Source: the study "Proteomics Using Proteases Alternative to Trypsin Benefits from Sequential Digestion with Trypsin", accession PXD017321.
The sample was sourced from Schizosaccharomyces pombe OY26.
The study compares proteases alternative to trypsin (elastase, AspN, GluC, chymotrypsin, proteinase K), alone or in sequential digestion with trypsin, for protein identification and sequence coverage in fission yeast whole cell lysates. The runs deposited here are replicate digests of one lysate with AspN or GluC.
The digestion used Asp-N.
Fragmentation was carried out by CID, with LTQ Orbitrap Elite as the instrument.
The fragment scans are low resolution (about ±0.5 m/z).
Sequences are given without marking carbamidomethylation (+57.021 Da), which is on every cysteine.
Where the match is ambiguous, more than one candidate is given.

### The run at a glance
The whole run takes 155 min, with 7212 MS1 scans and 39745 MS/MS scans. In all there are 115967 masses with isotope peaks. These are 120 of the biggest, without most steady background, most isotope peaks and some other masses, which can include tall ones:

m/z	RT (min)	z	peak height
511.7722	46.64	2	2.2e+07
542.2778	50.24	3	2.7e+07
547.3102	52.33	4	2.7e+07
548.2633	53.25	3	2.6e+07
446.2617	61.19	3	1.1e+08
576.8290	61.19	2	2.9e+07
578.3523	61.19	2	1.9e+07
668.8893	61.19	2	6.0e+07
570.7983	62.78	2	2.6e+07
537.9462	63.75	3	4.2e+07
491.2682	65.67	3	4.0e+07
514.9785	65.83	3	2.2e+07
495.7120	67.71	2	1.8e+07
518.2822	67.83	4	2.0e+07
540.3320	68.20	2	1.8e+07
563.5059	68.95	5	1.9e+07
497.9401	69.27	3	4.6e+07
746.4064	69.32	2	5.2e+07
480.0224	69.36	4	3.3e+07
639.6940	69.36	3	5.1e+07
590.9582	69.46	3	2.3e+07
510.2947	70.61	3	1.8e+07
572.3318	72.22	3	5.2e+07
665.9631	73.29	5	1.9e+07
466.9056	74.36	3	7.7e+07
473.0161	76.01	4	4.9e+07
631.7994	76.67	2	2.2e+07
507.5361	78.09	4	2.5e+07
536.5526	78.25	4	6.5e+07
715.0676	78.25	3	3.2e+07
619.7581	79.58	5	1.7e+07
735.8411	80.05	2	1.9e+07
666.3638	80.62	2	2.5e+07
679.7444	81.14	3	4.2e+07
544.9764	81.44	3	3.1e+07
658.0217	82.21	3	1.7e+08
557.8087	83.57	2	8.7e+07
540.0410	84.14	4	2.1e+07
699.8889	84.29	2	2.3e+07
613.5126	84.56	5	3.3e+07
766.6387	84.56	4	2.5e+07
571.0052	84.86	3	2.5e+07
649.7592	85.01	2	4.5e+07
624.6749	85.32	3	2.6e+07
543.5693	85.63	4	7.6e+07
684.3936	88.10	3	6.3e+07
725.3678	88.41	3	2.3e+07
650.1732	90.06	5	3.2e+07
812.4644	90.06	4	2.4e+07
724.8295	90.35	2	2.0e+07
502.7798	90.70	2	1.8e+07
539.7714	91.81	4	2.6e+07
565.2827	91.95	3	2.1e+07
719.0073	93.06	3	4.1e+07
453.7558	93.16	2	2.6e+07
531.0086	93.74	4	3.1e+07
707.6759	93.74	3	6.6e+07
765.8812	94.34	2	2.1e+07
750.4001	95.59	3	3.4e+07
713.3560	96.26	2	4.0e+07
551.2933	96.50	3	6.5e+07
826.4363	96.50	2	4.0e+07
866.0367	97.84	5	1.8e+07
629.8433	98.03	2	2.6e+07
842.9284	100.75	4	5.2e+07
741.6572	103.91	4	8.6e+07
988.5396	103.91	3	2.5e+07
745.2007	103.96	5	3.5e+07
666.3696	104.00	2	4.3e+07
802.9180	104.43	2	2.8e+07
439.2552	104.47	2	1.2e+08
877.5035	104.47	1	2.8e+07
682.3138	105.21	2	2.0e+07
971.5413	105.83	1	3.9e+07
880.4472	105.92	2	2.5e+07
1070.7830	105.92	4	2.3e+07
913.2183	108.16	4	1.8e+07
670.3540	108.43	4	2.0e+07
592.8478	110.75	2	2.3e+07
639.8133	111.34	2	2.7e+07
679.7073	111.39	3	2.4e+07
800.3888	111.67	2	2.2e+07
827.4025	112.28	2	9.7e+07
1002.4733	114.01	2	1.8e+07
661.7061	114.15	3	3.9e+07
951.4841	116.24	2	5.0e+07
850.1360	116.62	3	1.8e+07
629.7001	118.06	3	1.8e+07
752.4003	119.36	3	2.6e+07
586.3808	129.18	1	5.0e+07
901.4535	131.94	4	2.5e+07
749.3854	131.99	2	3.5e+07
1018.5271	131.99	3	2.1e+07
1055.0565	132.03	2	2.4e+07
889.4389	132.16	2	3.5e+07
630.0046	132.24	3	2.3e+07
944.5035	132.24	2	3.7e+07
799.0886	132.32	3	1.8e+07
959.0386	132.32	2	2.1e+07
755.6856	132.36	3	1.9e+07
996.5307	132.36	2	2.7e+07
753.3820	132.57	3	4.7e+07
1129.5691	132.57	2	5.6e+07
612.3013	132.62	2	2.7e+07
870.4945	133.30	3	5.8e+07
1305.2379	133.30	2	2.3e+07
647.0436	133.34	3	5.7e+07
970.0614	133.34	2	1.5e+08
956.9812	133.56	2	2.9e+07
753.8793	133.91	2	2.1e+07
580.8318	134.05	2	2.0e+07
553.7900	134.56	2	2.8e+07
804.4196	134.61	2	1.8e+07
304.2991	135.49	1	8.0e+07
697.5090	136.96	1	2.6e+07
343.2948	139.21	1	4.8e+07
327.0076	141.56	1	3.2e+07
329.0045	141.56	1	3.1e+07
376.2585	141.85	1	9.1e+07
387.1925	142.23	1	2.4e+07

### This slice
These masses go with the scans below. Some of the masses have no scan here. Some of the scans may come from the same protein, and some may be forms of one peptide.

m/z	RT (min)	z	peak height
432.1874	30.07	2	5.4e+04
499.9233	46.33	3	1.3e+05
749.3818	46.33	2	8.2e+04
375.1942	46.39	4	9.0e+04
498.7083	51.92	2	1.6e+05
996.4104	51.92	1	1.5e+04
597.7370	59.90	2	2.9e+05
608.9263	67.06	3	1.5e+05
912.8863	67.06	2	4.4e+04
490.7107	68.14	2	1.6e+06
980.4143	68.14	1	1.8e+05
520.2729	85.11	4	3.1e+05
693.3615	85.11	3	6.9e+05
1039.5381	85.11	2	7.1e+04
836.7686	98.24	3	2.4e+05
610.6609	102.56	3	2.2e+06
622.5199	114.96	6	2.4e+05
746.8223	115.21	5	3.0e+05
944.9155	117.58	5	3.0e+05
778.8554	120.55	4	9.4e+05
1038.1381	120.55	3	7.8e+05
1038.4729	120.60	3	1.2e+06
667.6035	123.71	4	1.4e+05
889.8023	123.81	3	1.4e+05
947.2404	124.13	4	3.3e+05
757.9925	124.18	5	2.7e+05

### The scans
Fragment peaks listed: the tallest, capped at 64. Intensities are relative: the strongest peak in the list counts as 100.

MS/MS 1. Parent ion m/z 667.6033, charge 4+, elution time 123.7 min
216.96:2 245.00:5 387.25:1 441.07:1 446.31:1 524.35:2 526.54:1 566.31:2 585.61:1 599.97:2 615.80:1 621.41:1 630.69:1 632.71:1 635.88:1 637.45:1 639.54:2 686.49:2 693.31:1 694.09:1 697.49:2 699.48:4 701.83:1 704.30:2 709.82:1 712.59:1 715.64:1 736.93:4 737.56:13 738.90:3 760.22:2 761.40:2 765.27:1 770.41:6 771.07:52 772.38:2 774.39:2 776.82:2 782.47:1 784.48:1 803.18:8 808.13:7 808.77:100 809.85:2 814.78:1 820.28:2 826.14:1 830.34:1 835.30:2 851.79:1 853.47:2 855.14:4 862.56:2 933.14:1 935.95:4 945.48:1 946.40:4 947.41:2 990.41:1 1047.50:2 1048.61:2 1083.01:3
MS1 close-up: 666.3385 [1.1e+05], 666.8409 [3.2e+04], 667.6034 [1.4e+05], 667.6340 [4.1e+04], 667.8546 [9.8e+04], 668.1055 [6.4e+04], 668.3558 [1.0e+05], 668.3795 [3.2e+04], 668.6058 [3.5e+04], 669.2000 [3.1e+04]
What each peak is:
m/z 697.49: y11++
m/z 771.07: y12++
m/z 699.48: y17+++
m/z 737.56: y18+++
m/z 808.77: y20+++
m/z 245.00: b2
m/z 1047.50: b18++
m/z 216.96: a2
Possible peptides:
1) DELTLEGIKQFYVAVEKEEWKL, probability 99%
Protein: ATP-dependent RNA helicase eIF4A (tif1, P47943)

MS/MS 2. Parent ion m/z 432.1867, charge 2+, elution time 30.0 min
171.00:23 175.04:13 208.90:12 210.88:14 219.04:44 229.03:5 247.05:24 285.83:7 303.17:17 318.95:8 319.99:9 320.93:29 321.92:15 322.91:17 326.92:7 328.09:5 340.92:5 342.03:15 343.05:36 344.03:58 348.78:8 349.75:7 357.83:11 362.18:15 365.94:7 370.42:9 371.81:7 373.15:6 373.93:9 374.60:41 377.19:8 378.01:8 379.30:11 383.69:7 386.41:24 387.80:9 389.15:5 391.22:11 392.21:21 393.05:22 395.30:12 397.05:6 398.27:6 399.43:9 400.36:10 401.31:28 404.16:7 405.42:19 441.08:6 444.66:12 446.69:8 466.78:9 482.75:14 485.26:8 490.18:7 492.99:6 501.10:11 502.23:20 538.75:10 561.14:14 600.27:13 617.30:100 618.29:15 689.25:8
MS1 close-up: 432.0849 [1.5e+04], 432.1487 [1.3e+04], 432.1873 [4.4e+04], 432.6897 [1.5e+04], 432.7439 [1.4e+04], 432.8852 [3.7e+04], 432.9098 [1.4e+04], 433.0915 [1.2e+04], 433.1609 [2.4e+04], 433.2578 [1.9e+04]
What each peak is:
m/z 175.04: y1
m/z 303.17: y2
m/z 502.23: y4
m/z 617.30: y5
m/z 374.60: y6++
m/z 247.05: b2
m/z 362.18: b3
m/z 490.18: b4
m/z 561.14: b5
m/z 689.25: b6
m/z 485.26: y4-NH3
m/z 600.27: y5-NH3
m/z 229.03: b2-H2O
m/z 344.03: b3-H2O
m/z 219.04: a2
m/z 618.29: y5 isotope
Possible peptides:
1) DMDQAQR, probability 99%
Protein: ATP-dependent RNA helicase eIF4A (tif1, P47943)

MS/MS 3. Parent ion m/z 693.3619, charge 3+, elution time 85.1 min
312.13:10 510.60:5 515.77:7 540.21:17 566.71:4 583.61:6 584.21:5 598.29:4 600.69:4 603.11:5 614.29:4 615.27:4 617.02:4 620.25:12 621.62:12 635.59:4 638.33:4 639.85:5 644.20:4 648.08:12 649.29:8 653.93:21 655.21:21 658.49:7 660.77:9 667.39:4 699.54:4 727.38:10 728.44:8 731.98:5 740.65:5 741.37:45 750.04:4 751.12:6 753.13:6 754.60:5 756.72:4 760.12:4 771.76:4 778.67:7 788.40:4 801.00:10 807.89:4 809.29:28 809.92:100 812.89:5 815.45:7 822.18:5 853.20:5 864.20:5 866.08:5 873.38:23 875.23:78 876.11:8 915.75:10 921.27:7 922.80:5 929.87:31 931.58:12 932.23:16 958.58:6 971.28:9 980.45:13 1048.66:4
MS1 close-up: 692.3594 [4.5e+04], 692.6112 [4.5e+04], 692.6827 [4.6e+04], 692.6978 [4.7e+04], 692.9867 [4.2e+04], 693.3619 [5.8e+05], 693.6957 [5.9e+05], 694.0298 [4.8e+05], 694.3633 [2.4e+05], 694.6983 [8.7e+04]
What each peak is:
m/z 1048.66: y10
m/z 741.37: y13++
m/z 809.92: y14++
m/z 540.21: y14+++
m/z 875.23: y15++
m/z 931.58: y16++
m/z 621.62: y16+++
m/z 655.21: y17+++
m/z 598.29: b5
m/z 727.38: b6
m/z 638.33: b11++
m/z 929.87: b16++
m/z 620.25: b16+++
m/z 980.45: b17++
m/z 653.93: b17+++
m/z 312.13: b3-H2O
m/z 971.28: b17-H2O++
m/z 873.38: b15++ or y8-NH3
Possible peptides:
1) DTLMHEFRTGSSRILITT, probability 99%
Protein: ATP-dependent RNA helicase eIF4A (tif1, P47943)

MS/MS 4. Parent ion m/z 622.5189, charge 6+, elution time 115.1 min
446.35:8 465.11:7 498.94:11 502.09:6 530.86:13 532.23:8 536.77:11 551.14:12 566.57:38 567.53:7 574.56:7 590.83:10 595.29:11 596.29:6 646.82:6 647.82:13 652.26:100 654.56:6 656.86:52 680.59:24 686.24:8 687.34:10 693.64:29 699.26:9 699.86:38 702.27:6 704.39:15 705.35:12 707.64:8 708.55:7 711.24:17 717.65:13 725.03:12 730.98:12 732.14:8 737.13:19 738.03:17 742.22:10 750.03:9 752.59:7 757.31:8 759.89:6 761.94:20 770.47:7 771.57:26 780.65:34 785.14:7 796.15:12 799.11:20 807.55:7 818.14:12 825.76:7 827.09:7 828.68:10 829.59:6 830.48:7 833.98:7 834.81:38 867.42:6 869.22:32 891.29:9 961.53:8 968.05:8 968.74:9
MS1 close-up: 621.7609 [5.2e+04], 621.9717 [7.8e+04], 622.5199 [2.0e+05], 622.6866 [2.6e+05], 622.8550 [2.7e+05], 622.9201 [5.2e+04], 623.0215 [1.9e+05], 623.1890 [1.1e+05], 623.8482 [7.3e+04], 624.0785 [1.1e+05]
What each peak is:
m/z 446.35: y3
m/z 704.39: y5
m/z 961.53: y7
m/z 530.86: y8++
m/z 566.57: y9++
m/z 699.86: y17+++
m/z 595.29: b5
m/z 807.55: b7
m/z 818.14: b14++
m/z 687.34: y5-NH3
Possible peptides:
1) DPIRILVKKDELTLEGIKQFYVAVEKEEWKL, probability 99%
Protein: ATP-dependent RNA helicase eIF4A (tif1, P47943)

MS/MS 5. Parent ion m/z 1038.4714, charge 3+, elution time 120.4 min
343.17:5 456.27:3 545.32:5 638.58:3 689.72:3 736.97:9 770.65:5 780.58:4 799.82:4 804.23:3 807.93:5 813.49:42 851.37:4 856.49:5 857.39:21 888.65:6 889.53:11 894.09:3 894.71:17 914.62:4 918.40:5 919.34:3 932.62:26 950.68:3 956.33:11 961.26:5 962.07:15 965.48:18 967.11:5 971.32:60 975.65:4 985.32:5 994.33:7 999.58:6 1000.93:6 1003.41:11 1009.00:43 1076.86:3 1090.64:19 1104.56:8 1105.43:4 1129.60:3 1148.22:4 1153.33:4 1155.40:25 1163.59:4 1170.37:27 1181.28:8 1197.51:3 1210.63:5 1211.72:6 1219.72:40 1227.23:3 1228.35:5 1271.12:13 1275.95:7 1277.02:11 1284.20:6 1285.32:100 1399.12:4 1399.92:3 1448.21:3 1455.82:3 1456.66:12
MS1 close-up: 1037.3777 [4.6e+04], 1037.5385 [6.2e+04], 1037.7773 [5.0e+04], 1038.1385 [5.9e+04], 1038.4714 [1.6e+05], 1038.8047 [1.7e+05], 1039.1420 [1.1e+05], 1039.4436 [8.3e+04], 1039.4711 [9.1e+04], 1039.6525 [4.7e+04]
What each peak is:
m/z 545.32: y5
m/z 962.07: y23+++
m/z 965.48: b15++
m/z 1090.64: b17++
m/z 1155.40: b18++
m/z 1219.72: b19++
m/z 813.49: b19+++
m/z 1285.32: b20++
m/z 889.53: b21+++
m/z 1399.12: b22++
m/z 971.32: b23+++
m/z 1009.00: b24+++
m/z 1129.60: b9-NH3
m/z 857.39: b13++ or b20+++
m/z 956.33: b15-H2O++ or y23-NH3+++
Possible peptides:
1) DDVRMMREIEQFYN(+0.98)THIEEMPMNIA, probability 20%
2) DDVRMMREIEQFYNTHIEEMPMNIA as its M+1 isotope, probability 10%
3) DDVRMMREIEQ(+0.98)FYNTHIEEMPMNIA, probability 5%
Protein: ATP-dependent RNA helicase eIF4A (tif1, P47943), if the peptide is right

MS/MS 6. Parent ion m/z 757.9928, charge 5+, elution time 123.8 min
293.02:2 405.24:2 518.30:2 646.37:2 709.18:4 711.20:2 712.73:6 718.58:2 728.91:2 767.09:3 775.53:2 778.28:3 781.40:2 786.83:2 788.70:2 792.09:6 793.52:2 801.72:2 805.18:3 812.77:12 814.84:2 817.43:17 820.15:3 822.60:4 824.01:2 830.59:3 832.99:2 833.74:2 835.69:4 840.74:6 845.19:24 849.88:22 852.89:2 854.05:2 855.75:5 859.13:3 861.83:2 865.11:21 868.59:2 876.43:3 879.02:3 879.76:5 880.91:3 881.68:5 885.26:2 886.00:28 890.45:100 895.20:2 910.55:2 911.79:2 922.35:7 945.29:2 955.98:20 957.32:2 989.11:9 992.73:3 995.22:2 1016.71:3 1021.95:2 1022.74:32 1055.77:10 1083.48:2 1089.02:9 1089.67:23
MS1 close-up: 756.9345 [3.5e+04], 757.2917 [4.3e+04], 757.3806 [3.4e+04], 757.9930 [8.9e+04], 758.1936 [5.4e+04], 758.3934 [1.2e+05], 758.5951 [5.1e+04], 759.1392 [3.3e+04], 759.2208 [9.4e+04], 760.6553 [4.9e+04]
What each peak is:
m/z 775.53: y6
m/z 955.98: y23+++
m/z 1089.02: y27+++
m/z 822.60: b7
m/z 1022.74: b9
m/z 849.88: y20-H2O+++
m/z 865.11: b22-H2O+++
Possible peptides:
1) DLYETVTVTQAVIFCNTRRKVDWLTEQLTER as its M+1 isotope, probability 90%
Protein: ATP-dependent RNA helicase eIF4A (tif1, P47943)

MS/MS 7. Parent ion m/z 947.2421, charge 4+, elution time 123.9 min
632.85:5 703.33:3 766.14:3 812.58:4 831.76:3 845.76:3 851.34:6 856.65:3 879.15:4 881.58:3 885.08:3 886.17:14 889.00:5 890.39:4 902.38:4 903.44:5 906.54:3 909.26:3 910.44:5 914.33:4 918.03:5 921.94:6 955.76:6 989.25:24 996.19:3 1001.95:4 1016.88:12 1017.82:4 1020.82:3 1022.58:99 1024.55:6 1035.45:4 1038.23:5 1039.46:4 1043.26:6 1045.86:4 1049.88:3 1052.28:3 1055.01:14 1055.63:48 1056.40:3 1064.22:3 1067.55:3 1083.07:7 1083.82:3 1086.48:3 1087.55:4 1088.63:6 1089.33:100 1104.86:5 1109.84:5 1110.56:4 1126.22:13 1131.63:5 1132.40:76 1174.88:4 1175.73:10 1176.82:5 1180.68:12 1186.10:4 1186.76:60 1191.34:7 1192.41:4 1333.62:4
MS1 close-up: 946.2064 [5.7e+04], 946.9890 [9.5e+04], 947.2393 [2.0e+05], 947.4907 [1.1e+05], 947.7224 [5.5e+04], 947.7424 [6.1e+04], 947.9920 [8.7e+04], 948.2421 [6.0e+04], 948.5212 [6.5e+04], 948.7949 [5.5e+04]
What each peak is:
m/z 1175.73: y9
m/z 1055.63: y26+++
m/z 1089.33: y27+++
m/z 1132.40: y28+++
m/z 1186.76: y29+++
m/z 1022.58: b9
Possible peptides:
1) DLYETVTVTQAVIFCNTRRKVDWLTEQLTER as its M+1 isotope, probability 80%
Protein: ATP-dependent RNA helicase eIF4A (tif1, P47943), if the peptide is right

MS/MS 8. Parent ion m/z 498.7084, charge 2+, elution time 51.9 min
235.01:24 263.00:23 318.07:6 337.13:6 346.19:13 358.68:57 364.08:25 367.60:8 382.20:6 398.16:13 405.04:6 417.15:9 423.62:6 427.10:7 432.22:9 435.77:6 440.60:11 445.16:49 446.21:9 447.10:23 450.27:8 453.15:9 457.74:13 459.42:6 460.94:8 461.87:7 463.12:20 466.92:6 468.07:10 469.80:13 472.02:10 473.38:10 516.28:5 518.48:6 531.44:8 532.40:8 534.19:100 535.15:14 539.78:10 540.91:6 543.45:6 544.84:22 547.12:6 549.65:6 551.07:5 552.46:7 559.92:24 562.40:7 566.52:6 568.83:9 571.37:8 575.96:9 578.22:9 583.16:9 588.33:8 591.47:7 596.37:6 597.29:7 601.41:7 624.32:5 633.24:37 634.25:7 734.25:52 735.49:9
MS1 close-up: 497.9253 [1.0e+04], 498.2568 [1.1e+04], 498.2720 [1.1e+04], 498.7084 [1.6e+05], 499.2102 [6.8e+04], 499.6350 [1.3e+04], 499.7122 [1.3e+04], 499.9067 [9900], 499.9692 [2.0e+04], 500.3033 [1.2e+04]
What each peak is:
m/z 447.10: y4
m/z 534.19: y5
m/z 633.24: y6
m/z 734.25: y7
m/z 367.60: y7++
m/z 263.00: b2
m/z 364.08: b3
m/z 463.12: b4
m/z 358.68: y7-H2O++
m/z 445.16: b4-H2O
m/z 235.01: a2
m/z 446.21: b4-H2O isotope
m/z 535.15: y5 isotope
m/z 634.25: y6 isotope
Possible peptides:
1) DFTVSSM(+15.99)HG, probability 99%
Protein: ATP-dependent RNA helicase eIF4A (tif1, P47943)

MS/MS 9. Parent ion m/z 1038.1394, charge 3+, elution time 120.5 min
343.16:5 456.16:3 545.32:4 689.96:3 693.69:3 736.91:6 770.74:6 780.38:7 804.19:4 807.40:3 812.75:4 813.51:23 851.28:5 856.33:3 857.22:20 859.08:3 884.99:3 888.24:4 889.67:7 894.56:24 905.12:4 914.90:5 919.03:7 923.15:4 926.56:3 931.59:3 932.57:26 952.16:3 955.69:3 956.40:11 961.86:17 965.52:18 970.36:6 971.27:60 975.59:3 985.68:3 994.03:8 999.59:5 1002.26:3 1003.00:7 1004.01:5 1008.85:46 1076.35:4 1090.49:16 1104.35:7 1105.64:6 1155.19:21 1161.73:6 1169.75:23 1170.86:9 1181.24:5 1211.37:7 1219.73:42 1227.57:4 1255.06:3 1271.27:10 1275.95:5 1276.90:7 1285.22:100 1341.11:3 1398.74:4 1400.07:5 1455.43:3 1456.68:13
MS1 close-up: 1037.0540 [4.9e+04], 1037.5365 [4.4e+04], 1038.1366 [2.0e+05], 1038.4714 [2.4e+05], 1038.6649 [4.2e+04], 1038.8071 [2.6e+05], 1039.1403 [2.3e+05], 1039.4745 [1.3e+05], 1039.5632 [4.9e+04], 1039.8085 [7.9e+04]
What each peak is:
m/z 545.32: y5
m/z 961.86: y23+++
m/z 1090.49: b17++
m/z 813.51: b19+++
m/z 1398.74: b22++
m/z 1008.85: b24+++
m/z 994.03: y24-H2O+++
m/z 956.40: b15-NH3++ or b15-H2O++
Possible peptides:
1) DDVRMMREIEQFYNTHIEEMPMNIA, probability 90%
Protein: ATP-dependent RNA helicase eIF4A (tif1, P47943)

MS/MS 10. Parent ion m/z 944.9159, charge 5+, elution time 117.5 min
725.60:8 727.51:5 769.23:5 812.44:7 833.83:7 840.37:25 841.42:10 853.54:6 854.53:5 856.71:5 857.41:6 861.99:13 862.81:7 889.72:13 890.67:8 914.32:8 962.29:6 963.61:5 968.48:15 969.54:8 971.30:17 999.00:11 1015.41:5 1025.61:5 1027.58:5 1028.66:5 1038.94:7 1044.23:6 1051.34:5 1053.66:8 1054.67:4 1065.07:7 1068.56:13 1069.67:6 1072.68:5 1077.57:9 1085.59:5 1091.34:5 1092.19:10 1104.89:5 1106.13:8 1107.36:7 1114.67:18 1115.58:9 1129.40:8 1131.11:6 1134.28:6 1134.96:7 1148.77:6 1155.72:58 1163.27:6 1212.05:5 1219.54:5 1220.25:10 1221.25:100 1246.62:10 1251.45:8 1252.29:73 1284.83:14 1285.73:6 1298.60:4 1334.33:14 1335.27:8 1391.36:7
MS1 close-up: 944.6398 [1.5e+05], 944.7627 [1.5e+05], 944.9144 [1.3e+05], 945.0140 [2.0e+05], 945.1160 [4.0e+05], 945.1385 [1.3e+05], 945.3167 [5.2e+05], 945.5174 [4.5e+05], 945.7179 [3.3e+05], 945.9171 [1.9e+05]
What each peak is: -
Possible peptides: unknown

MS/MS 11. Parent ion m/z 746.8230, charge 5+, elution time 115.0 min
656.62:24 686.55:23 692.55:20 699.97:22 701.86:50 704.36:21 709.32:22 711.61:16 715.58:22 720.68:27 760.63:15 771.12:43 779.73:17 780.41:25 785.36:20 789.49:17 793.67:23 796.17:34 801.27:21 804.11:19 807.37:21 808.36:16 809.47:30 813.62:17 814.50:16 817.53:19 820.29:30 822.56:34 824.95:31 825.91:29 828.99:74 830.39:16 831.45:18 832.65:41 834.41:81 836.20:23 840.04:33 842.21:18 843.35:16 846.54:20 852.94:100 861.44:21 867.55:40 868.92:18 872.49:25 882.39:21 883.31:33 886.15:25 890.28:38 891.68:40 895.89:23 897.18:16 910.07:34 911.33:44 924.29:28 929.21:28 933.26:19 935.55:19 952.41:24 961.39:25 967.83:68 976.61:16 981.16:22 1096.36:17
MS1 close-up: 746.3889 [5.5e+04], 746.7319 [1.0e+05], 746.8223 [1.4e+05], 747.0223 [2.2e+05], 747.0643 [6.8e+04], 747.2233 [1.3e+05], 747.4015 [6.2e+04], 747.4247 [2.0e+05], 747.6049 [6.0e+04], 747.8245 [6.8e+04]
The same neutral mass as scan 4, at another charge and at about the same time. Recurring here: scan 4's b7, y5 and y7.
What each peak is:
m/z 704.36: y5
m/z 832.65: y6
m/z 961.39: y7
m/z 807.37: b7
m/z 935.55: b8
m/z 911.33: b16++
m/z 967.83: b17++
m/z 834.41: b21+++
m/z 771.12: y19+++ or y12++
Possible peptides:
1) DPIRILVKKDELTLEGIKQFYVAVEKEEWKL, probability 99%
Protein: ATP-dependent RNA helicase eIF4A (tif1, P47943)

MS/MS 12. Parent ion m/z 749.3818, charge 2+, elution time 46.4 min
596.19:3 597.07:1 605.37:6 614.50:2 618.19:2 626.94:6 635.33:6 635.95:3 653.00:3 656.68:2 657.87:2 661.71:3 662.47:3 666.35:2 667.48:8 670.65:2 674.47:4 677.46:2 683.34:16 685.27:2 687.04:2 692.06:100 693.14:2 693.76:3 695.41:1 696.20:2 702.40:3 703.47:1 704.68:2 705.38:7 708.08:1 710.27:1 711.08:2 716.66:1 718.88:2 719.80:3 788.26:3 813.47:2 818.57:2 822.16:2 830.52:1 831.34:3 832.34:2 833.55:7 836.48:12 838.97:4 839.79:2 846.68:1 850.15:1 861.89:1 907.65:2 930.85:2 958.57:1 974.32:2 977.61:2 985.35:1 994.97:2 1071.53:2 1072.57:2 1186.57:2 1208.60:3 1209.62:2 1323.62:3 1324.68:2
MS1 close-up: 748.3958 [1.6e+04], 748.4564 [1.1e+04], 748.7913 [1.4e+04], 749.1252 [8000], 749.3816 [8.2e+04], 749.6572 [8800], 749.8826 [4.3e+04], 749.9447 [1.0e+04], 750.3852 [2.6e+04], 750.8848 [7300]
What each peak is:
m/z 702.40: y5
m/z 831.34: y6
m/z 635.33: y10++
m/z 692.06: y11++
m/z 667.48: b6
m/z 1323.62: b11
m/z 685.27: y5-NH3
m/z 683.34: y11-H2O++ or y11-NH3++
m/z 703.47: y5 isotope
m/z 832.34: y6 isotope
m/z 1324.68: b11 isotope
Possible peptides:
1) DLPANRENYIHR, probability 99%
Protein: ATP-dependent RNA helicase eIF4A (tif1, P47943) (or a close relative)

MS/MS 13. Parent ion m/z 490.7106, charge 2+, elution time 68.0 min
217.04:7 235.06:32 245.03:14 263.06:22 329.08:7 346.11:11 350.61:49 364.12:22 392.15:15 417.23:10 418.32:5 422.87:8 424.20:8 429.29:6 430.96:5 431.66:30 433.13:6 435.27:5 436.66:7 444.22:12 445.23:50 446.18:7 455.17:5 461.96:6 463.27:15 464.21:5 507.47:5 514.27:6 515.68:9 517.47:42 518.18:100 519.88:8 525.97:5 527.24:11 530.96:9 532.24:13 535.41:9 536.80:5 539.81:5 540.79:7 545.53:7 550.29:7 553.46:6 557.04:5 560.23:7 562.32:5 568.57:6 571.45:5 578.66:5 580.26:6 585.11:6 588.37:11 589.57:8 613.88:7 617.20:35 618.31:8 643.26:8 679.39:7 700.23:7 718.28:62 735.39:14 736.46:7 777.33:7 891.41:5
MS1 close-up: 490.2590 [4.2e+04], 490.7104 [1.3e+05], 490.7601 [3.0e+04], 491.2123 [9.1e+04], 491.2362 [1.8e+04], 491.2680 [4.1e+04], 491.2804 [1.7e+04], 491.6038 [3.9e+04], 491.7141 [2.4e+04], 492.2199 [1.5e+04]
Compared with scan 8, this peptide measures about 16.00 Da lighter. Shared peaks include scan 8's b2, b3 and b4. Shifted by that mass: scan 8's y5 to 518.18, y6 to 617.20, y7 to 718.28.
What each peak is:
m/z 518.18: y5
m/z 617.20: y6
m/z 718.28: y7
m/z 433.13: y8++
m/z 263.06: b2
m/z 364.12: b3
m/z 463.27: b4
m/z 550.29: b5
m/z 700.23: y7-H2O
m/z 350.61: y7-H2O++
m/z 245.03: b2-H2O
m/z 346.11: b3-H2O
m/z 445.23: b4-H2O
m/z 532.24: b5-H2O
m/z 235.06: a2
m/z 446.18: b4-H2O isotope
m/z 464.21: b4 isotope
m/z 618.31: y6 isotope
Possible peptides:
1) DFTVSSMHG, probability 99%
Protein: ATP-dependent RNA helicase eIF4A (tif1, P47943)

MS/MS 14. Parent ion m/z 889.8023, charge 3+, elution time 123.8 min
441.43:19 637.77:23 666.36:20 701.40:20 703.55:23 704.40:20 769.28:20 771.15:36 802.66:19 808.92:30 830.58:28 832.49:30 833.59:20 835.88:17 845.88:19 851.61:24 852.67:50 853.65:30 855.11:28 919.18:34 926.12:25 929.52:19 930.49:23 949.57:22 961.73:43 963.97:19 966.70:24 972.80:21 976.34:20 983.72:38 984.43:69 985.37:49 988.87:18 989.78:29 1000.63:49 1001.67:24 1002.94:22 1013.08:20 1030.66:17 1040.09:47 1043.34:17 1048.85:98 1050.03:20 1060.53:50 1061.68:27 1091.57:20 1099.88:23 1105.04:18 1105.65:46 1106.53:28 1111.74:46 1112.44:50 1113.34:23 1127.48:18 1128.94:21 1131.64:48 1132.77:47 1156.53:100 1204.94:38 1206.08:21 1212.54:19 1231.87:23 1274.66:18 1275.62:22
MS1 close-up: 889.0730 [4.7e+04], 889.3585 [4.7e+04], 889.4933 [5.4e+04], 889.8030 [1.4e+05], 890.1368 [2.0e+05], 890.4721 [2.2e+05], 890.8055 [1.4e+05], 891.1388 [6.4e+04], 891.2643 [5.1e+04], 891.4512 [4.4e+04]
What each peak is:
m/z 832.49: y6
m/z 961.73: y7
m/z 1060.53: y8
m/z 1131.64: y9
m/z 771.15: y12++
m/z 984.43: y16++
m/z 1048.85: y17++
m/z 1105.04: y18++
m/z 808.92: y20+++
m/z 701.40: b6
m/z 1127.48: b10
m/z 1274.66: b11
m/z 769.28: b13++
m/z 1111.74: b19++
m/z 1204.94: b20++
m/z 637.77: b11++ or y15+++
m/z 1212.54: y20++ or y10-H2O
m/z 833.59: y6 isotope
m/z 1061.68: y8 isotope
Possible peptides:
1) DELTLEGIKQFYVAVEKEEWKL, probability 99%
Protein: ATP-dependent RNA helicase eIF4A (tif1, P47943)

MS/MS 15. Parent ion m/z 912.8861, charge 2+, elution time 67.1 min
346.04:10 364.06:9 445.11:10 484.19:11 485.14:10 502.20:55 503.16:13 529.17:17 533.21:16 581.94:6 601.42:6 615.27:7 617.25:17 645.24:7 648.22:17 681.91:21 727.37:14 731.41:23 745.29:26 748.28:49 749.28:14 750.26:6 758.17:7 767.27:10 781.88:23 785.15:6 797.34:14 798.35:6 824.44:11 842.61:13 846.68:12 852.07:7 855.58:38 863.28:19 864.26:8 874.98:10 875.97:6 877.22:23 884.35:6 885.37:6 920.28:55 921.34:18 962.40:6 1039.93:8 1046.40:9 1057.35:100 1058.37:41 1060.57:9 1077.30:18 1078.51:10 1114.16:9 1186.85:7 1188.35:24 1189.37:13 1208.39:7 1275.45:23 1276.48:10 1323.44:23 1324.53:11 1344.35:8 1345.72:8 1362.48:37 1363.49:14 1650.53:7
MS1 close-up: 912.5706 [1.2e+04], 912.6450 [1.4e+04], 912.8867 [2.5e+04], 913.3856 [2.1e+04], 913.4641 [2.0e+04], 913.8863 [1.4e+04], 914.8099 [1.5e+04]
Against scan 13, this peptide measures about 844.35 Da heavier. Recurring here: that scan's b3. Shifted by that mass, divided by the ion's charge: that scan's y5 to 1362.48 (y12 here), y8++ to 855.58 (y15++ here).
What each peak is:
m/z 502.20: y4
m/z 617.25: y5
m/z 748.28: y6
m/z 863.28: y7
m/z 920.28: y8
m/z 1057.35: y9
m/z 529.17: y9++
m/z 1188.35: y10
m/z 1275.45: y11
m/z 1362.48: y12
m/z 681.91: y12++
m/z 731.41: y13++
m/z 781.88: y14++
m/z 855.58: y15++
m/z 364.06: b3
m/z 962.40: b9
m/z 1077.30: b10
m/z 1208.39: b11
m/z 1323.44: b12
m/z 1650.53: b15
m/z 484.19: y4-H2O
m/z 1344.35: y12-H2O
m/z 346.04: b3-H2O
m/z 445.11: b4-H2O
m/z 503.16: y4 isotope
m/z 749.28: y6 isotope
m/z 864.26: y7 isotope
m/z 921.34: y8 isotope
m/z 1058.37: y9 isotope
m/z 1189.37: y10 isotope
m/z 1276.48: y11 isotope
m/z 1324.53: b12 isotope
m/z 1363.49: y12 isotope
Possible peptides:
1) DFTVSSMHGDMDQAQR, probability 99%
Protein: ATP-dependent RNA helicase eIF4A (tif1, P47943)

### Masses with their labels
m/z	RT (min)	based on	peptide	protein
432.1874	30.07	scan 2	DMDQAQR	tif1
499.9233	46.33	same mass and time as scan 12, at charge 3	DLPANRENYIHR	tif1 (or a close relative)
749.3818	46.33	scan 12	DLPANRENYIHR	tif1 (or a close relative)
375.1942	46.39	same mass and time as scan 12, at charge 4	DLPANRENYIHR	tif1 (or a close relative)
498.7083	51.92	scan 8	DFTVSSM(+15.99)HG	tif1
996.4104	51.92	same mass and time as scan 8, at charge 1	DFTVSSM(+15.99)HG	tif1
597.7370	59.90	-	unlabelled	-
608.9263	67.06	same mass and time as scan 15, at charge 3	DFTVSSMHGDMDQAQR	tif1
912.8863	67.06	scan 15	DFTVSSMHGDMDQAQR	tif1
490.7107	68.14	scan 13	DFTVSSMHG	tif1
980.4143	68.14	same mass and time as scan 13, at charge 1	DFTVSSMHG	tif1
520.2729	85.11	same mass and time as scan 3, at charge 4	DTLMHEFRTGSSRILITT	tif1
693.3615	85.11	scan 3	DTLMHEFRTGSSRILITT	tif1
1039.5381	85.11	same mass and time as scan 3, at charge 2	DTLMHEFRTGSSRILITT	tif1
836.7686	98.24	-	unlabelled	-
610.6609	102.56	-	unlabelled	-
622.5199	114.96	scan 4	DPIRILVKKDELTLEGIKQFYVAVEKEEWKL	tif1
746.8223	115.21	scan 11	DPIRILVKKDELTLEGIKQFYVAVEKEEWKL	tif1
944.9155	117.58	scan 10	unlabelled	-
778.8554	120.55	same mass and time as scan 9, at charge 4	DDVRMMREIEQFYNTHIEEMPMNIA	tif1
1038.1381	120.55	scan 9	DDVRMMREIEQFYNTHIEEMPMNIA	tif1
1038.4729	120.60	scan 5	DDVRMMREIEQFYN(+0.98)THIEEMPMNIA (only a guess)	tif1, if the peptide is right
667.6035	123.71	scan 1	DELTLEGIKQFYVAVEKEEWKL	tif1
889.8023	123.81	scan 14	DELTLEGIKQFYVAVEKEEWKL	tif1
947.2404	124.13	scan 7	DLYETVTVTQAVIFCNTRRKVDWLTEQLTER as its M+1 isotope (uncertain)	tif1, if the peptide is right
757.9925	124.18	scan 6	DLYETVTVTQAVIFCNTRRKVDWLTEQLTER as its M+1 isotope	tif1

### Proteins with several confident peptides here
- Scans 1, 2, 3, 4, 6, 8, 9, 11, 12, 13, 14 and 15: 9 peptides of ATP-dependent RNA helicase eIF4A (tif1, P47943). These scans cover residues 216-246, 251-315, 334-345 and 365-389 of its 392 residues. 1 of the peptides could also come from a close relative. Scans 5 and 7 may belong here too.